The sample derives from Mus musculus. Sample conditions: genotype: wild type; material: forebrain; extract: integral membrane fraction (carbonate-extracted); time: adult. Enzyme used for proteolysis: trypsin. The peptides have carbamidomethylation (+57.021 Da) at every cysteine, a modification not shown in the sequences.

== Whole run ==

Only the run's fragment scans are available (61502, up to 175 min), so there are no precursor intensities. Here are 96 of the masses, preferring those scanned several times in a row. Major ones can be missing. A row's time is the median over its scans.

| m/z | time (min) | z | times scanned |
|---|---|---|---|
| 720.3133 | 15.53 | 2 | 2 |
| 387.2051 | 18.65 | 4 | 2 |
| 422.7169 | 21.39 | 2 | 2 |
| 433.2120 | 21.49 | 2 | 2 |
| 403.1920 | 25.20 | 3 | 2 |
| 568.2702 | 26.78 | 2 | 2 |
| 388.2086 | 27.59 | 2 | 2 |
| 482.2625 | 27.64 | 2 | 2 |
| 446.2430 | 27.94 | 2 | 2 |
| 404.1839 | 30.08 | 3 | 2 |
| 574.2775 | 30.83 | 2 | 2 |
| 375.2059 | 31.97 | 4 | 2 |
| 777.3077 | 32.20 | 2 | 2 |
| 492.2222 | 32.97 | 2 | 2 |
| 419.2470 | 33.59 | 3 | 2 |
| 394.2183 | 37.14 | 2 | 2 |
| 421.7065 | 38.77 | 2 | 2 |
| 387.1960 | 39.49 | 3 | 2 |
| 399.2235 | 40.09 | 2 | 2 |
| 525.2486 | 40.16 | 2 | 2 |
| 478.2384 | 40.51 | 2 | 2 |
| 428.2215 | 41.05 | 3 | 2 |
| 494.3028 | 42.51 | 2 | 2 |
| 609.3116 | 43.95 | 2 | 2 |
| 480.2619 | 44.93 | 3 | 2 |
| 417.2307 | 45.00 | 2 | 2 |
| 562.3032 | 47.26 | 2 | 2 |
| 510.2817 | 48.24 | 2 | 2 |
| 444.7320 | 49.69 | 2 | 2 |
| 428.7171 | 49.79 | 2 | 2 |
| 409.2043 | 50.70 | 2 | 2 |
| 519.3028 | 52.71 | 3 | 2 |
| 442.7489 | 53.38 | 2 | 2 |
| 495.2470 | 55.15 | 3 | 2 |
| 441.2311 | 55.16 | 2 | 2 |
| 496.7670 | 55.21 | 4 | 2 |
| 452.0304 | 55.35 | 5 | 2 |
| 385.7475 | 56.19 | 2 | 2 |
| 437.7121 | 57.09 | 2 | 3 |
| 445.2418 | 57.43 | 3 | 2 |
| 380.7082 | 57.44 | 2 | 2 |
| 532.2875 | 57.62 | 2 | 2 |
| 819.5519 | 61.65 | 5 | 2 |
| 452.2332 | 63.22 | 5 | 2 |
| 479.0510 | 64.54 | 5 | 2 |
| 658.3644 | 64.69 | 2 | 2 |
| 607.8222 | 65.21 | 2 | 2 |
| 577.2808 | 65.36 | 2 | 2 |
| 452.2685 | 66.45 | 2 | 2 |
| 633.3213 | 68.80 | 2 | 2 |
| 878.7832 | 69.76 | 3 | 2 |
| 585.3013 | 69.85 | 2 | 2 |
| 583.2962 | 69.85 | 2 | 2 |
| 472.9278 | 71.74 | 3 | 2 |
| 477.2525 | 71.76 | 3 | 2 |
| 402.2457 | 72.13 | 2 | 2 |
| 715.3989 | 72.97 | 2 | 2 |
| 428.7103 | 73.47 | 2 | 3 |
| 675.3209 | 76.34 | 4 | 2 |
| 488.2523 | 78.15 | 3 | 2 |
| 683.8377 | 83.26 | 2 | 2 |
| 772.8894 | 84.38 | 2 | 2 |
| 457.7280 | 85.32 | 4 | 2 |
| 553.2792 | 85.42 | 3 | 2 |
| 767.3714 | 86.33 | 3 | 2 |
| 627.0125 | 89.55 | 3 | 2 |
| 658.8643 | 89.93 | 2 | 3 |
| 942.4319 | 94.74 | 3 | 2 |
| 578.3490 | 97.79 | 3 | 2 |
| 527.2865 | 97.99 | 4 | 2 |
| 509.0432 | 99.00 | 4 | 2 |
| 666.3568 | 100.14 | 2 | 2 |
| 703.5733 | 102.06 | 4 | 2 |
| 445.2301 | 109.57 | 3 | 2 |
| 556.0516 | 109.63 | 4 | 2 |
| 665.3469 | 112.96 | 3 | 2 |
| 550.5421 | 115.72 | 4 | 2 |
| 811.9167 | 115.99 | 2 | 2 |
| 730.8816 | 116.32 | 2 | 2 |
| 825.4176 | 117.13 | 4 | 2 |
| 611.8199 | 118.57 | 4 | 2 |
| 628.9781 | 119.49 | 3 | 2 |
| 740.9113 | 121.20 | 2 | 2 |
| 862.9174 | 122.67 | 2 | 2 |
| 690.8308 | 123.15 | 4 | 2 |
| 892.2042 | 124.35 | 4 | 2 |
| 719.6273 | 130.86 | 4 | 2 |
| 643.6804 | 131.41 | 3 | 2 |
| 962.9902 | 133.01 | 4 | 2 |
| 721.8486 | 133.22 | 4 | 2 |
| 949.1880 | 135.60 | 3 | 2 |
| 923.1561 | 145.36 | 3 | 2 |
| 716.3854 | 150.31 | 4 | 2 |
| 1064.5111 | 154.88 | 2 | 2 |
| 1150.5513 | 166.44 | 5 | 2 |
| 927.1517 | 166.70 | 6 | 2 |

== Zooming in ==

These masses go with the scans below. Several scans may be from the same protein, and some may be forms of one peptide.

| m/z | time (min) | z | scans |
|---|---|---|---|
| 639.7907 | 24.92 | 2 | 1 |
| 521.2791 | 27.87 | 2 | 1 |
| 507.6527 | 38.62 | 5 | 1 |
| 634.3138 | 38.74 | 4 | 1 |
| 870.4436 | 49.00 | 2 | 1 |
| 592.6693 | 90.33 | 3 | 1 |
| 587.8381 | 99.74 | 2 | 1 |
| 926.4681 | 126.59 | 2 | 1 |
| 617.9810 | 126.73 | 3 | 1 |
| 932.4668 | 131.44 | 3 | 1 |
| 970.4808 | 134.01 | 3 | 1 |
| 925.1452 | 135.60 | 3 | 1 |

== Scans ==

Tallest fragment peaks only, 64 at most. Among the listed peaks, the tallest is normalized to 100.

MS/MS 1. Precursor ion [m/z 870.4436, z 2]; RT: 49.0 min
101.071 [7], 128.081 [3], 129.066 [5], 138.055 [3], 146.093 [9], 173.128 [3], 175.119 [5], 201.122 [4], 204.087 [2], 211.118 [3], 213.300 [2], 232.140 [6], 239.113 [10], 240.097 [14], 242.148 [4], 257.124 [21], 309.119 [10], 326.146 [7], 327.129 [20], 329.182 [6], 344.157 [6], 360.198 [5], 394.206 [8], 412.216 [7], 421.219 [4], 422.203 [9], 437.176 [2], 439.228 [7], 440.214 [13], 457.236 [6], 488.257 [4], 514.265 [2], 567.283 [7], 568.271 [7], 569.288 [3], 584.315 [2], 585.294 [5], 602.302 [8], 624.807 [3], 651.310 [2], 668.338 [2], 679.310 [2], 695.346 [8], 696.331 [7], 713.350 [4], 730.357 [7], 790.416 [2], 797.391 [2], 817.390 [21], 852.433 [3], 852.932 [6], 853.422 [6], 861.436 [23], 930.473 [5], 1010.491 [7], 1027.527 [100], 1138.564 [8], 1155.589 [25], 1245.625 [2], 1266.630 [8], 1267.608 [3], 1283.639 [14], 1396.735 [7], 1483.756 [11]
Annotated peaks:
175.119,y(1) +R
232.140,y(2) +G
360.198,y(3) +Q
488.257,y(4) +Q
602.302,y(5) +N
730.357,y(6) +Q
817.390,y(7) +S
930.473,y(8) +L
1027.527,y(9) +P
514.265,y(9)^2+
1155.589,y(10) +Q
1283.639,y(11) +Q
1396.735,y(12) +L
1483.756,y(13) +S
257.124,b(2) +QQ
344.157,b(3) +S
457.236,b(4) +L
585.294,b(5) +Q
713.350,b(6) +Q
1010.491,y(9)-17
569.288,y(10)-18^2+
1266.630,y(11)-17
239.113,b(2)-18
240.097,b(2)-17
326.146,b(3)-18
327.129,b(3)-17
439.228,b(4)-18
440.214,b(4)-17
567.283,b(5)-18
568.271,b(5)-17
695.346,b(6)-18
696.331,b(6)-17
101.071,a(1)
861.436,precursor-18^2+
173.128,internal SL-28
201.122,internal SL
242.148,internal LQ
329.182,internal QSL
668.338,internal PLSQNQ
Plausible peptides:
* QQSLQQPLSQNQQGR: 99%
Source protein: Synaptotagmin-7 (Syt7, A0A498WGM0)

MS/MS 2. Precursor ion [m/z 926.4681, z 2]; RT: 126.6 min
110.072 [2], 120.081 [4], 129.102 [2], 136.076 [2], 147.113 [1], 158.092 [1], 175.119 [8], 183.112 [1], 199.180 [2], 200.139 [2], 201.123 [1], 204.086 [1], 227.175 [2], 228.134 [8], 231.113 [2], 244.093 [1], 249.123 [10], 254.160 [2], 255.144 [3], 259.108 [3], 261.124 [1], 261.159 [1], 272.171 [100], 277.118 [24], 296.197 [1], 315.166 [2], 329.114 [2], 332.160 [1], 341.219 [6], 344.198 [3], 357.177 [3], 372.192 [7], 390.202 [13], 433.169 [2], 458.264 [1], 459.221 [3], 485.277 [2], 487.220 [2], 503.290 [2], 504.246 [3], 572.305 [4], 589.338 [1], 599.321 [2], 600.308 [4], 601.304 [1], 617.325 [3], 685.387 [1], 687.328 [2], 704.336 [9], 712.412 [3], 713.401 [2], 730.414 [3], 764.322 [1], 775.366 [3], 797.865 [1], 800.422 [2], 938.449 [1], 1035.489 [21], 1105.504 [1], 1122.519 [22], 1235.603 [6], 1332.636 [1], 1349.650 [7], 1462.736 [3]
Annotated peaks:
175.119,y(1) +R
272.171,y(2) +P
704.336,y(6)
775.366,y(7) +A
1035.489,y(9) +PY
1122.519,y(10) +S
1235.603,y(11) +I
1349.650,y(12) +N
1462.736,y(13) +L
277.118,b(2) +EF
390.202,b(3) +I
503.290,b(4) +L
617.325,b(5) +N
730.414,b(6) +I
158.092,y(1)-17
254.160,y(2)-18
255.144,y(2)-17
1105.504,y(10)-17
1332.636,y(12)-17
259.108,b(2)-18
372.192,b(3)-18
485.277,b(4)-18
599.321,b(5)-18
600.308,b(5)-17
800.422,b(7)-17
249.123,a(2)
589.338,a(5)
183.112,internal IS-18
199.180,internal IL-28
200.139,internal LN-28
201.123,internal IS
227.175,internal IL
228.134,internal LN
261.124,internal PY
261.159,internal FI
315.166,internal NIS
332.160,internal PYA
341.219,internal ILN
433.169,internal PYGD
120.081,imm. F
136.076,imm. Y
Plausible peptides:
* EFILNISPYAPYGDPR: 99%
Source protein: Synaptotagmin-7 (Syt7, A0A498WGM0)

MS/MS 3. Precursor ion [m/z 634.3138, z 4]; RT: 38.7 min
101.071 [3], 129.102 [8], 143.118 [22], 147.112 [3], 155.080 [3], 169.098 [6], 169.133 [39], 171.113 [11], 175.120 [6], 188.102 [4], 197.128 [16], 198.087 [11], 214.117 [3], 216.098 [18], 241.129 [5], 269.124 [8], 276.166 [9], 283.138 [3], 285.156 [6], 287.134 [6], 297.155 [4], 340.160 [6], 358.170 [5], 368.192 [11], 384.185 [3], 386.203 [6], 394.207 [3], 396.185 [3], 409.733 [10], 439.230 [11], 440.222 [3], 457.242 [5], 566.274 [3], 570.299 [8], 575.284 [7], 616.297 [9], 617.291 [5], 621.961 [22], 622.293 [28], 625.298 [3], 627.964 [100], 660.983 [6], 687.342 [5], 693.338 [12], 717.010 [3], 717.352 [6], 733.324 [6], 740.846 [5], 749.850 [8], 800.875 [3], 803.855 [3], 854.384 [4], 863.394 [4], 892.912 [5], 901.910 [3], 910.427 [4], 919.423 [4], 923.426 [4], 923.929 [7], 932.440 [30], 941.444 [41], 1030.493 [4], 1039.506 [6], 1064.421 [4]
Annotated peaks:
175.120,y(1) +R
276.166,y(2) +T
409.733,y(6)^2+
575.284,y(9)^2+ +ESD
749.850,y(12)^2+ +PHD
892.912,y(15)^2+ +GQT
941.444,y(16)^2+ +P
627.964,y(16)^3+
660.983,y(17)^3+ +V
1039.506,y(18)^2+ +P
717.010,y(19)^3+ +A
171.113,b(2) +AV
285.156,b(3) +N
386.203,b(4) +T
457.242,b(5) +A
693.338,b(14)^2+
566.274,y(9)-18^2+
740.846,y(12)-18^2+
932.440,y(16)-18^2+
1030.493,y(18)-18^2+
368.192,b(4)-18
439.230,b(5)-18
440.222,b(5)-17
143.118,a(2)
155.080,internal PG
169.098,internal AP
169.133,internal PV-28
188.102,internal NT-28
197.128,internal PV
198.087,internal NT-18
214.117,internal VN
216.098,internal NT
269.124,internal NTA-18
283.138,internal PGQ
287.134,internal NTA
384.185,internal NTAP
101.071,imm. Q
Plausible peptides:
* AVNTAPVPGQTPHDESDRRTETR: 99%
Source protein: Synaptotagmin-7 (Syt7, A0A498WGM0)

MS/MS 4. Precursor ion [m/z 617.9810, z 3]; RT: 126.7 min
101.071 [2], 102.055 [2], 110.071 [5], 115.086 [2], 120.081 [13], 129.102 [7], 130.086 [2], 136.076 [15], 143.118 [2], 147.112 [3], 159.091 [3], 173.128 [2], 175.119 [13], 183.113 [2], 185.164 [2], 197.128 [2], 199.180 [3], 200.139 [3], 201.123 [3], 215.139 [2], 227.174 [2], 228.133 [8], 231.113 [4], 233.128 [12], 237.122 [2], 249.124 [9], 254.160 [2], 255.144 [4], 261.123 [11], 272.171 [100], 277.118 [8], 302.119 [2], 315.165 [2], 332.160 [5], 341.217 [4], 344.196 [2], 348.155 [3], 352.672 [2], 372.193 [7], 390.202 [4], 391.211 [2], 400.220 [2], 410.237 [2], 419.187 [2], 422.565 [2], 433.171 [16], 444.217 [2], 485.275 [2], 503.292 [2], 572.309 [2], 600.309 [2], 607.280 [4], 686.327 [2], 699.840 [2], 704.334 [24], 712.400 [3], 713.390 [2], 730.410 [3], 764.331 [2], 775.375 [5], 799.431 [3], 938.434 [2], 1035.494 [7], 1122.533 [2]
Same neutral mass as scan 2, in a different charge state and at about the same time. Shared peaks include that scan's b(4), b(6), y(1), y(2), y(6), y(7), y(9) and y(10).
Annotated peaks:
175.119,y(1) +R
272.171,y(2) +P
444.217,y(4) +GD
607.280,y(5) +Y
704.334,y(6) +P
352.672,y(6)^2+
775.375,y(7) +A
938.434,y(8) +Y
1035.494,y(9) +P
1122.533,y(10) +S
277.118,b(2) +EF
390.202,b(3) +I
503.292,b(4) +L
730.410,b(6) +NI
254.160,y(2)-18
255.144,y(2)-17
686.327,y(6)-18
372.193,b(3)-18
485.275,b(4)-18
600.309,b(5)-17
712.400,b(6)-18
713.390,b(6)-17
799.431,b(7)-18
102.055,a(1)
249.124,a(2)
173.128,internal IS-28
183.113,internal IS-18
199.180,internal IL-28
200.139,internal LN-28
201.123,internal IS
227.174,internal IL
228.133,internal LN
233.128,internal PY-28
261.123,internal PY
315.165,internal NIS
332.160,internal PYA
341.217,internal ILN
348.155,internal SPY
433.171,internal PYGD
120.081,imm. F
136.076,imm. Y
Plausible peptides:
* EFILNISPYAPYGDPR: 99%
Source protein: Synaptotagmin-7 (Syt7, A0A498WGM0)

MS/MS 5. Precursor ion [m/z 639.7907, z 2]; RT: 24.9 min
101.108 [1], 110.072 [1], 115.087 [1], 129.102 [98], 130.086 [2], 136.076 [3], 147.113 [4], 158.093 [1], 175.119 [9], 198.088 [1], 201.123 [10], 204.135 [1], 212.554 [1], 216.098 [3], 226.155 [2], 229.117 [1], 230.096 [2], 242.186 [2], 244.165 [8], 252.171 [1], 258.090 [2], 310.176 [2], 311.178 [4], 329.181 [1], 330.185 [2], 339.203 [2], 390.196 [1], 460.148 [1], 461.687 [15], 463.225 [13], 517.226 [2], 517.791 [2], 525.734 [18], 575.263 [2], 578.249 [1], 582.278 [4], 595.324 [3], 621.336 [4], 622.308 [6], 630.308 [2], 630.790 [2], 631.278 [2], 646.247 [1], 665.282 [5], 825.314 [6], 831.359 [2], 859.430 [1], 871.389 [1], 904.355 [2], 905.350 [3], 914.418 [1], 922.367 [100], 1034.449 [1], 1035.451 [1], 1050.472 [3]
Annotated peaks:
175.119,y(1) +R
463.225,y(5)
578.249,y(6) +D
665.282,y(7) +S
825.314,y(8) +C
922.367,y(9) +P
461.687,y(9)^2+
1050.472,y(10) +K
525.734,y(10)^2+
582.278,y(11)^2+ +L
229.117,b(2) +DL
158.093,y(1)-17
904.355,y(9)-18
905.350,y(9)-17
517.226,y(10)-17^2+
339.203,b(3)-18
201.123,a(2)
630.790,precursor-18^2+
631.278,precursor-17^2+
226.155,internal KP
230.096,internal PC-28
242.186,internal LK
258.090,internal PC
460.148,internal PCSD
101.108,imm. K
Plausible peptides:
* DLKPCSDGSGSR: 99%
Source protein: Synaptotagmin-7 (Syt7, A0A498WGM0)

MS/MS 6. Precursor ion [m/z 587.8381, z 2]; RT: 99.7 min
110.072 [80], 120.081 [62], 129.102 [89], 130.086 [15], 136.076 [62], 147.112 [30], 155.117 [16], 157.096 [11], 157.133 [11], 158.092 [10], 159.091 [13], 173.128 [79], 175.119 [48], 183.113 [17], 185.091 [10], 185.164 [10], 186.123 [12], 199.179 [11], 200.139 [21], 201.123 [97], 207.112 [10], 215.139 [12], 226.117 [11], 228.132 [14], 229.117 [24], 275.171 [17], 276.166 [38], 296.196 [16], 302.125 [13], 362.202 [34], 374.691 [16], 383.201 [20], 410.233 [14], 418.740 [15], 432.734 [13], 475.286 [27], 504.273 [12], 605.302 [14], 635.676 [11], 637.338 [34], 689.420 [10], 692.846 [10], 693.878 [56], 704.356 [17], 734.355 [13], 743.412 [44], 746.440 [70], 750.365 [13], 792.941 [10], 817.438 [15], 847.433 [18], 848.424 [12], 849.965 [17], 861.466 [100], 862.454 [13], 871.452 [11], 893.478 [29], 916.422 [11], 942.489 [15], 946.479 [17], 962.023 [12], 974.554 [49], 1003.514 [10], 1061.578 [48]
Annotated peaks:
147.112,y(1) +K
275.171,y(3) +GA
362.202,y(4) +S
475.286,y(5) +L
689.420,y(7) +TL
746.440,y(8) +G
861.466,y(9) +N(deam)
974.554,y(10) +L
1061.578,y(11) +S
201.123,b(2) +LS
129.102,y(1)-18
130.086,y(1)-17
200.139,y(2)-18
183.113,b(2)-18
296.196,b(3)-18
173.128,a(2)
Plausible peptides:
* LSLN(deam)GTLLSGAK: 99%
Source protein: Synaptotagmin-7 (Syt7, A0A498WGM0)

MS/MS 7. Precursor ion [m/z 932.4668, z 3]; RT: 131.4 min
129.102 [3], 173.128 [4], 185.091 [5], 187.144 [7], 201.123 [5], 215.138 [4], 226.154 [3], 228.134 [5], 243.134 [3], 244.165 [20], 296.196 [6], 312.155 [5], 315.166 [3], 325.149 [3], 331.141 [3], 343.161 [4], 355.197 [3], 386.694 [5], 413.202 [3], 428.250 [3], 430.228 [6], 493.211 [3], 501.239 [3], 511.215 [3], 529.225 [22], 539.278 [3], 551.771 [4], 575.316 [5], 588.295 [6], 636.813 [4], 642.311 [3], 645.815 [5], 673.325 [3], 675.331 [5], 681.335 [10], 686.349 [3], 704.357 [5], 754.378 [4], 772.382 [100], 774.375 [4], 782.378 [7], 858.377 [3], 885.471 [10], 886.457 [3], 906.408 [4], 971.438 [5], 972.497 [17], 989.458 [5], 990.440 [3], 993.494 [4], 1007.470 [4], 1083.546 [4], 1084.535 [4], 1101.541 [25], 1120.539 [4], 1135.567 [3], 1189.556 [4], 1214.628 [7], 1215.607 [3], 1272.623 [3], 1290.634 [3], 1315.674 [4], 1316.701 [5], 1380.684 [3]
Annotated peaks:
244.165,y(2) +PK
430.228,y(4) +GE
588.295,y(6) +SA
675.331,y(7) +S
772.382,y(8) +P
386.694,y(8)^2+
885.471,y(9) +I
972.497,y(10) +S
1101.541,y(11) +E
1214.628,y(12) +L
1315.674,y(13) +T
201.123,b(2) +LS
428.250,b(4) +LN
575.316,b(5) +F
704.357,b(6) +E
906.408,b(8) +DS
1007.470,b(9) +T
1120.539,b(10) +L
129.102,y(1)-18
226.154,y(2)-18
355.197,y(3)-18
413.202,y(4)-17
754.378,y(8)-18
886.457,y(18)-17^2+
296.196,b(3)-18
686.349,b(6)-18
989.458,b(9)-18
990.440,b(9)-17
1189.556,b(11)-18
1290.634,b(12)-18
173.128,a(2)
185.091,internal PS
187.144,internal TL-28
215.138,internal TL
228.134,internal LN
243.134,internal LE
315.166,internal SLN
343.161,internal PSSA
529.225,internal PSSAGE
Plausible peptides:
* LSLNFEDSTLSTATTLESIPSSAGEPK: 99%
Source protein: a variant or close relative of Synaptotagmin-7 (Syt7, A0A498WGM0)

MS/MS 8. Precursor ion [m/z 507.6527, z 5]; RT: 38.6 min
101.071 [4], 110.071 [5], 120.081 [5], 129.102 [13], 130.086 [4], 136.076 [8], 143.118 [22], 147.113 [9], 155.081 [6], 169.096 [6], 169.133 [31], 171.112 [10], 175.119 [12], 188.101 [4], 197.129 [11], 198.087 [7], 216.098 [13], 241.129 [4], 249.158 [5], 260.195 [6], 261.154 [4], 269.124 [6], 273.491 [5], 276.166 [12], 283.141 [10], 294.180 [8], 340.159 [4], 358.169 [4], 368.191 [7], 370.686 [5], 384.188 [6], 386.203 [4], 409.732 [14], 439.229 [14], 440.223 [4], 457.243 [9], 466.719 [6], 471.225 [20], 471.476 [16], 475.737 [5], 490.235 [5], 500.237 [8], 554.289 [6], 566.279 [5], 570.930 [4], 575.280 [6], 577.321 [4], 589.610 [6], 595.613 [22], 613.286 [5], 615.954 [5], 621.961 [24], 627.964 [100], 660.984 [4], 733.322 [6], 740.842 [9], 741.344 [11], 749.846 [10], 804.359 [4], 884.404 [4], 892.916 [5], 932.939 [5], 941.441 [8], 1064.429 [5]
Same neutral mass as scan 3, at another charge and at about the same time. Recurring here: scan 3's y(2), y(6)^2+, y(9)^2+, y(12)^2+, y(15)^2+, y(16)^2+, y(16)^3+ and y(17)^3+.
Annotated peaks:
175.119,y(1) +R
276.166,y(2) +T
409.732,y(6)^2+
273.491,y(6)^3+
575.280,y(9)^2+ +ESD
749.846,y(12)^2+ +PHD
500.237,y(12)^3+
892.916,y(15)^2+ +GQT
595.613,y(15)^3+
941.441,y(16)^2+ +P
627.964,y(16)^3+
660.984,y(17)^3+ +V
171.112,b(2) +AV
386.203,b(4) +NT
457.243,b(5) +A
554.289,b(6) +P
566.279,y(9)-18^2+
740.842,y(12)-18^2+
741.344,y(12)-17^2+
884.404,y(15)-17^2+
368.191,b(4)-18
439.229,b(5)-18
143.118,a(2)
155.081,internal PG
169.096,internal AP
169.133,internal PV-28
188.101,internal NT-28
197.129,internal PV
198.087,internal NT-18
216.098,internal NT
283.141,internal PGQ
294.180,internal PVP
384.188,internal NTAP
101.071,imm. Q
110.071,imm. H
Plausible peptides:
* AVNTAPVPGQTPHDESDRRTETR: 99%
Source protein: Synaptotagmin-7 (Syt7, A0A498WGM0)

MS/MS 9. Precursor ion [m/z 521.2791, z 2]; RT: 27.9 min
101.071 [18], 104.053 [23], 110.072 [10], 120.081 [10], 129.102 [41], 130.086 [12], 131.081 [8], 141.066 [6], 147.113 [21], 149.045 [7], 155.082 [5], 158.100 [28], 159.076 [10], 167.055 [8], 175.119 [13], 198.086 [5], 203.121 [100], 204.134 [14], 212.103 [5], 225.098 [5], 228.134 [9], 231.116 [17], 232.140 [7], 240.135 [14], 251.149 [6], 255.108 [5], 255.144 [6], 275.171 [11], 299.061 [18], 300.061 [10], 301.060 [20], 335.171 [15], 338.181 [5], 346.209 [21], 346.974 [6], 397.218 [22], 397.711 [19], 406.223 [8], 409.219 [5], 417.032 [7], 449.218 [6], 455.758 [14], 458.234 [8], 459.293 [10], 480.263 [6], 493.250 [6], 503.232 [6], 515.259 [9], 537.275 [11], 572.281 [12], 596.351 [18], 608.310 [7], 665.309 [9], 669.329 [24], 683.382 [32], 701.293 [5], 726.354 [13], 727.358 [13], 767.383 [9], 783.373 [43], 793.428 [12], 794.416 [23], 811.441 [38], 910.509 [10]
Annotated peaks:
147.113,y(1) +K
204.134,y(2) +G
275.171,y(3) +A
346.209,y(4) +A
459.293,y(5) +L
596.351,y(6) +H
683.382,y(7) +S
811.441,y(8) +Q
406.223,y(8)^2+
910.509,y(9) +V
455.758,y(9)^2+
231.116,b(2) +MV
767.383,b(7)
129.102,y(1)-18
130.086,y(1)-17
793.428,y(8)-18
794.416,y(8)-17
397.218,y(8)-18^2+
397.711,y(8)-17^2+
203.121,a(2)
225.098,internal SH
228.134,internal VQ
251.149,internal HL
338.181,internal SHL
409.219,internal SHLA
101.071,imm. Q
104.053,imm. M
110.072,imm. H
Plausible peptides:
* MVQSHLAAGK: 99%
Source protein: Synaptotagmin-7 (Syt7, A0A498WGM0)
Apparently also in the isolation window: GTVGGPGGPEGR/2 at m/z 520.76, with b(2) 159.076, y(1) 175.119, y(2) 232.140, y(4) 458.234, y(5) 515.259, y(6) 572.281, y(7) 669.329, y(8) 726.354, y(9) 783.373

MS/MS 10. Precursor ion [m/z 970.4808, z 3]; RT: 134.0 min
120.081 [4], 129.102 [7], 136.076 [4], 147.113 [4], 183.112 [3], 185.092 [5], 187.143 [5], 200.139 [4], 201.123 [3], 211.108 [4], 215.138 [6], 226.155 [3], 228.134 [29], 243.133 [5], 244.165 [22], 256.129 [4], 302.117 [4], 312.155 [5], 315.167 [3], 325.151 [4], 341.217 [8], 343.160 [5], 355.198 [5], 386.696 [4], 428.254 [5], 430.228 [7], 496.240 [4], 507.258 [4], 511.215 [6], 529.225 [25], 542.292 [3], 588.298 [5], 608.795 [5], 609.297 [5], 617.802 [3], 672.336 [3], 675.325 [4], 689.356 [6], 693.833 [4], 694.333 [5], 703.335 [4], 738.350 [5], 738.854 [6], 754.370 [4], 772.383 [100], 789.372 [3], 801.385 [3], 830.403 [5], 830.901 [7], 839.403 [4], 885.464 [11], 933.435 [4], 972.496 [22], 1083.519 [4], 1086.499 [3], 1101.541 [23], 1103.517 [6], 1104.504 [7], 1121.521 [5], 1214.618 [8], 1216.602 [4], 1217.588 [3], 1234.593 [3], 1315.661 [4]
Annotated peaks:
147.113,y(1) +K
244.165,y(2) +P
430.228,y(4) +GE
588.298,y(6) +SA
675.325,y(7) +S
772.383,y(8) +P
386.696,y(8)^2+
885.464,y(9) +I
972.496,y(10) +S
1101.541,y(11) +E
1214.618,y(12) +L
1315.661,y(13) +T
228.134,b(2) +LN
341.217,b(3) +L
428.254,b(4) +S
542.292,b(5) +N
689.356,b(6) +F
933.435,b(8) +ED
1234.593,b(11) +STL
129.102,y(1)-18
226.155,y(2)-18
355.198,y(3)-18
754.370,y(8)-18
1083.519,y(11)-18
211.108,b(2)-17
672.336,b(6)-17
801.385,b(7)-17
200.139,a(2)
183.112,internal LS-18
185.092,internal PS
187.143,internal TL-28
201.123,internal LS
215.138,internal TL
243.133,internal LE
315.167,internal NLS
343.160,internal PSSA
529.225,internal PSSAGE
120.081,imm. F
Plausible peptides:
* LNLSNFEDSTLSTATTLESIPSSAGEPK: 99%
Source protein: Synaptotagmin-7 (Syt7, A0A498WGM0)

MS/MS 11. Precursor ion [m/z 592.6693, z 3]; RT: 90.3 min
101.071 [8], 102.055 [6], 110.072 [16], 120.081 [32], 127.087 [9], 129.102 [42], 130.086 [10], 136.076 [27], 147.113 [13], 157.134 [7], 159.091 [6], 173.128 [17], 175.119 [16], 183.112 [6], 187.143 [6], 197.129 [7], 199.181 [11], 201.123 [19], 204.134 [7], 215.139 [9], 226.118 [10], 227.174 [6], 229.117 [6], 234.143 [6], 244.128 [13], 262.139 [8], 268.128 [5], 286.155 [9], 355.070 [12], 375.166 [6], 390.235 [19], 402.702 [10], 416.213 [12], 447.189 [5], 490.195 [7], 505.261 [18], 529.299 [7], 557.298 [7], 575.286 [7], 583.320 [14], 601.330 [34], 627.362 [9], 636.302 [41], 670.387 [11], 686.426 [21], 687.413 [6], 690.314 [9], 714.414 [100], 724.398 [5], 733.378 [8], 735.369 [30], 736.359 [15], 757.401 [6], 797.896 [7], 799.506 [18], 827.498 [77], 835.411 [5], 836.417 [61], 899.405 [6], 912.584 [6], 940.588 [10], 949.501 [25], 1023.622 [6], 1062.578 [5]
Annotated peaks:
147.113,y(1) +K
262.139,y(2) +D
390.235,y(3) +K
505.261,y(4) +D
636.302,y(5) +M
735.369,y(6) +V
836.417,y(7) +T
949.501,y(8) +I
1062.578,y(9) +I
601.330,b(5)
714.414,b(6) +I
827.498,b(7) +I
940.588,b(8) +I
129.102,y(1)-18
130.086,y(1)-17
244.128,y(2)-18
127.087,b(2)-17^2+
583.320,b(5)-18
1023.622,b(9)-18
627.362,b(11)-18^2+
799.506,a(7)
912.584,a(8)
173.128,internal TV-28
183.112,internal TV-18
187.143,internal TI-28
197.129,internal TI-18
199.181,internal II-28
201.123,internal TV
215.139,internal TI
227.174,internal II
375.166,internal MDK
447.189,internal TVMD
490.195,internal MDKD
102.055,imm. E
Plausible peptides:
* LRETTIIITVMDKDK: 99%
Source protein: Synaptotagmin-7 (Syt7, A0A498WGM0)

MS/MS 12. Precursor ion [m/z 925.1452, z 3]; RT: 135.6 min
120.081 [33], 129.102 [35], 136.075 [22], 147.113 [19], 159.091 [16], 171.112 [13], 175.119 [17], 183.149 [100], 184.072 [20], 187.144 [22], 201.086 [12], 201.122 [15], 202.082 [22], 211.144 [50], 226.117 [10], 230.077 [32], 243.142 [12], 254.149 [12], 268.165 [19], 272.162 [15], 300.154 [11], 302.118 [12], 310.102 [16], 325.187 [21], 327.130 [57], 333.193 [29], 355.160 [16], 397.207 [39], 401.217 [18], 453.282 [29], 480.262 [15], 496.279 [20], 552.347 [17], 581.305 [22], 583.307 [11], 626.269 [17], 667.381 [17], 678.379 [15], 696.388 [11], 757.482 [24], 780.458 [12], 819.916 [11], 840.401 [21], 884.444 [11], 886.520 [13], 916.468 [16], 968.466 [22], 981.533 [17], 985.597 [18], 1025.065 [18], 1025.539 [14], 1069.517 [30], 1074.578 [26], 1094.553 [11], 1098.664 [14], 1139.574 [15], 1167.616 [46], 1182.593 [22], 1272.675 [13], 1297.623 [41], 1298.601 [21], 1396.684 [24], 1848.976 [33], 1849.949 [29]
Annotated peaks:
147.113,y(1) +K
333.193,y(2) +W
480.262,y(3) +F
581.305,y(4) +T
840.401,y(6) +MQ
968.466,y(7) +Q
1069.517,y(8) +T
1182.593,y(9) +L
1297.623,y(10) +D
1396.684,y(11) +V
819.916,y(13)^2+ +NK
1848.976,y(15) +PL
981.533,y(16)^2+ +I
1025.065,y(17)^2+ +S
1074.578,y(18)^2+ +V
1167.616,y(20)^2+ +GE
1272.675,y(22)^2+ +PI
230.077,b(2) +ND
327.130,b(3) +P
626.269,b(6) +IGE
129.102,y(1)-18
916.468,y(15)-17^2+
310.102,b(3)-17
202.082,a(2)
171.112,internal IG
183.149,internal PI-28
201.122,internal SI
211.144,internal PI
268.165,internal PIG
300.154,internal IGE
325.187,internal PLN
397.207,internal PIGE
453.282,internal PLNK
496.279,internal PIGEV
552.347,internal PLNKV
583.307,internal PIGEVS
667.381,internal PLNKVD
120.081,imm. F
159.091,imm. W
Plausible peptides:
* NDPIGEVSIPLNKVDLTQMQTFWK: 99%
Source protein: Synaptotagmin-7 (Syt7, A0A498WGM0)

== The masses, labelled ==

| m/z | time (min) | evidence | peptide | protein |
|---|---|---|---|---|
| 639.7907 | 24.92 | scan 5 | DLKPCSDGSGSR | Syt7 |
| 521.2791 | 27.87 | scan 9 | MVQSHLAAGK | Syt7 |
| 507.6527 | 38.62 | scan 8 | AVNTAPVPGQTPHDESDRRTETR | Syt7 |
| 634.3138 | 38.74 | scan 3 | AVNTAPVPGQTPHDESDRRTETR | Syt7 |
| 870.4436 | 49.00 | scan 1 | QQSLQQPLSQNQQGR | Syt7 |
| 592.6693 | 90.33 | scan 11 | LRETTIIITVMDKDK | Syt7 |
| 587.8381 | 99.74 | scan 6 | LSLN(deam)GTLLSGAK | Syt7 |
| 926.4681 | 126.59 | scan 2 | EFILNISPYAPYGDPR | Syt7 |
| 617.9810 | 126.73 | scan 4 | EFILNISPYAPYGDPR | Syt7 |
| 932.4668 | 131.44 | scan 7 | LSLNFEDSTLSTATTLESIPSSAGEPK | a variant or close relative of Syt7 |
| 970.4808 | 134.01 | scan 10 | LNLSNFEDSTLSTATTLESIPSSAGEPK | Syt7 |
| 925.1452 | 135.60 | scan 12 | NDPIGEVSIPLNKVDLTQMQTFWK | Syt7 |

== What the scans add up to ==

- Scans 1, 2, 3, 4, 5, 6, 7, 8, 9, 10, 11 and 12: 10 peptides of Synaptotagmin-7 (Syt7, A0A498WGM0) or of its close relatives.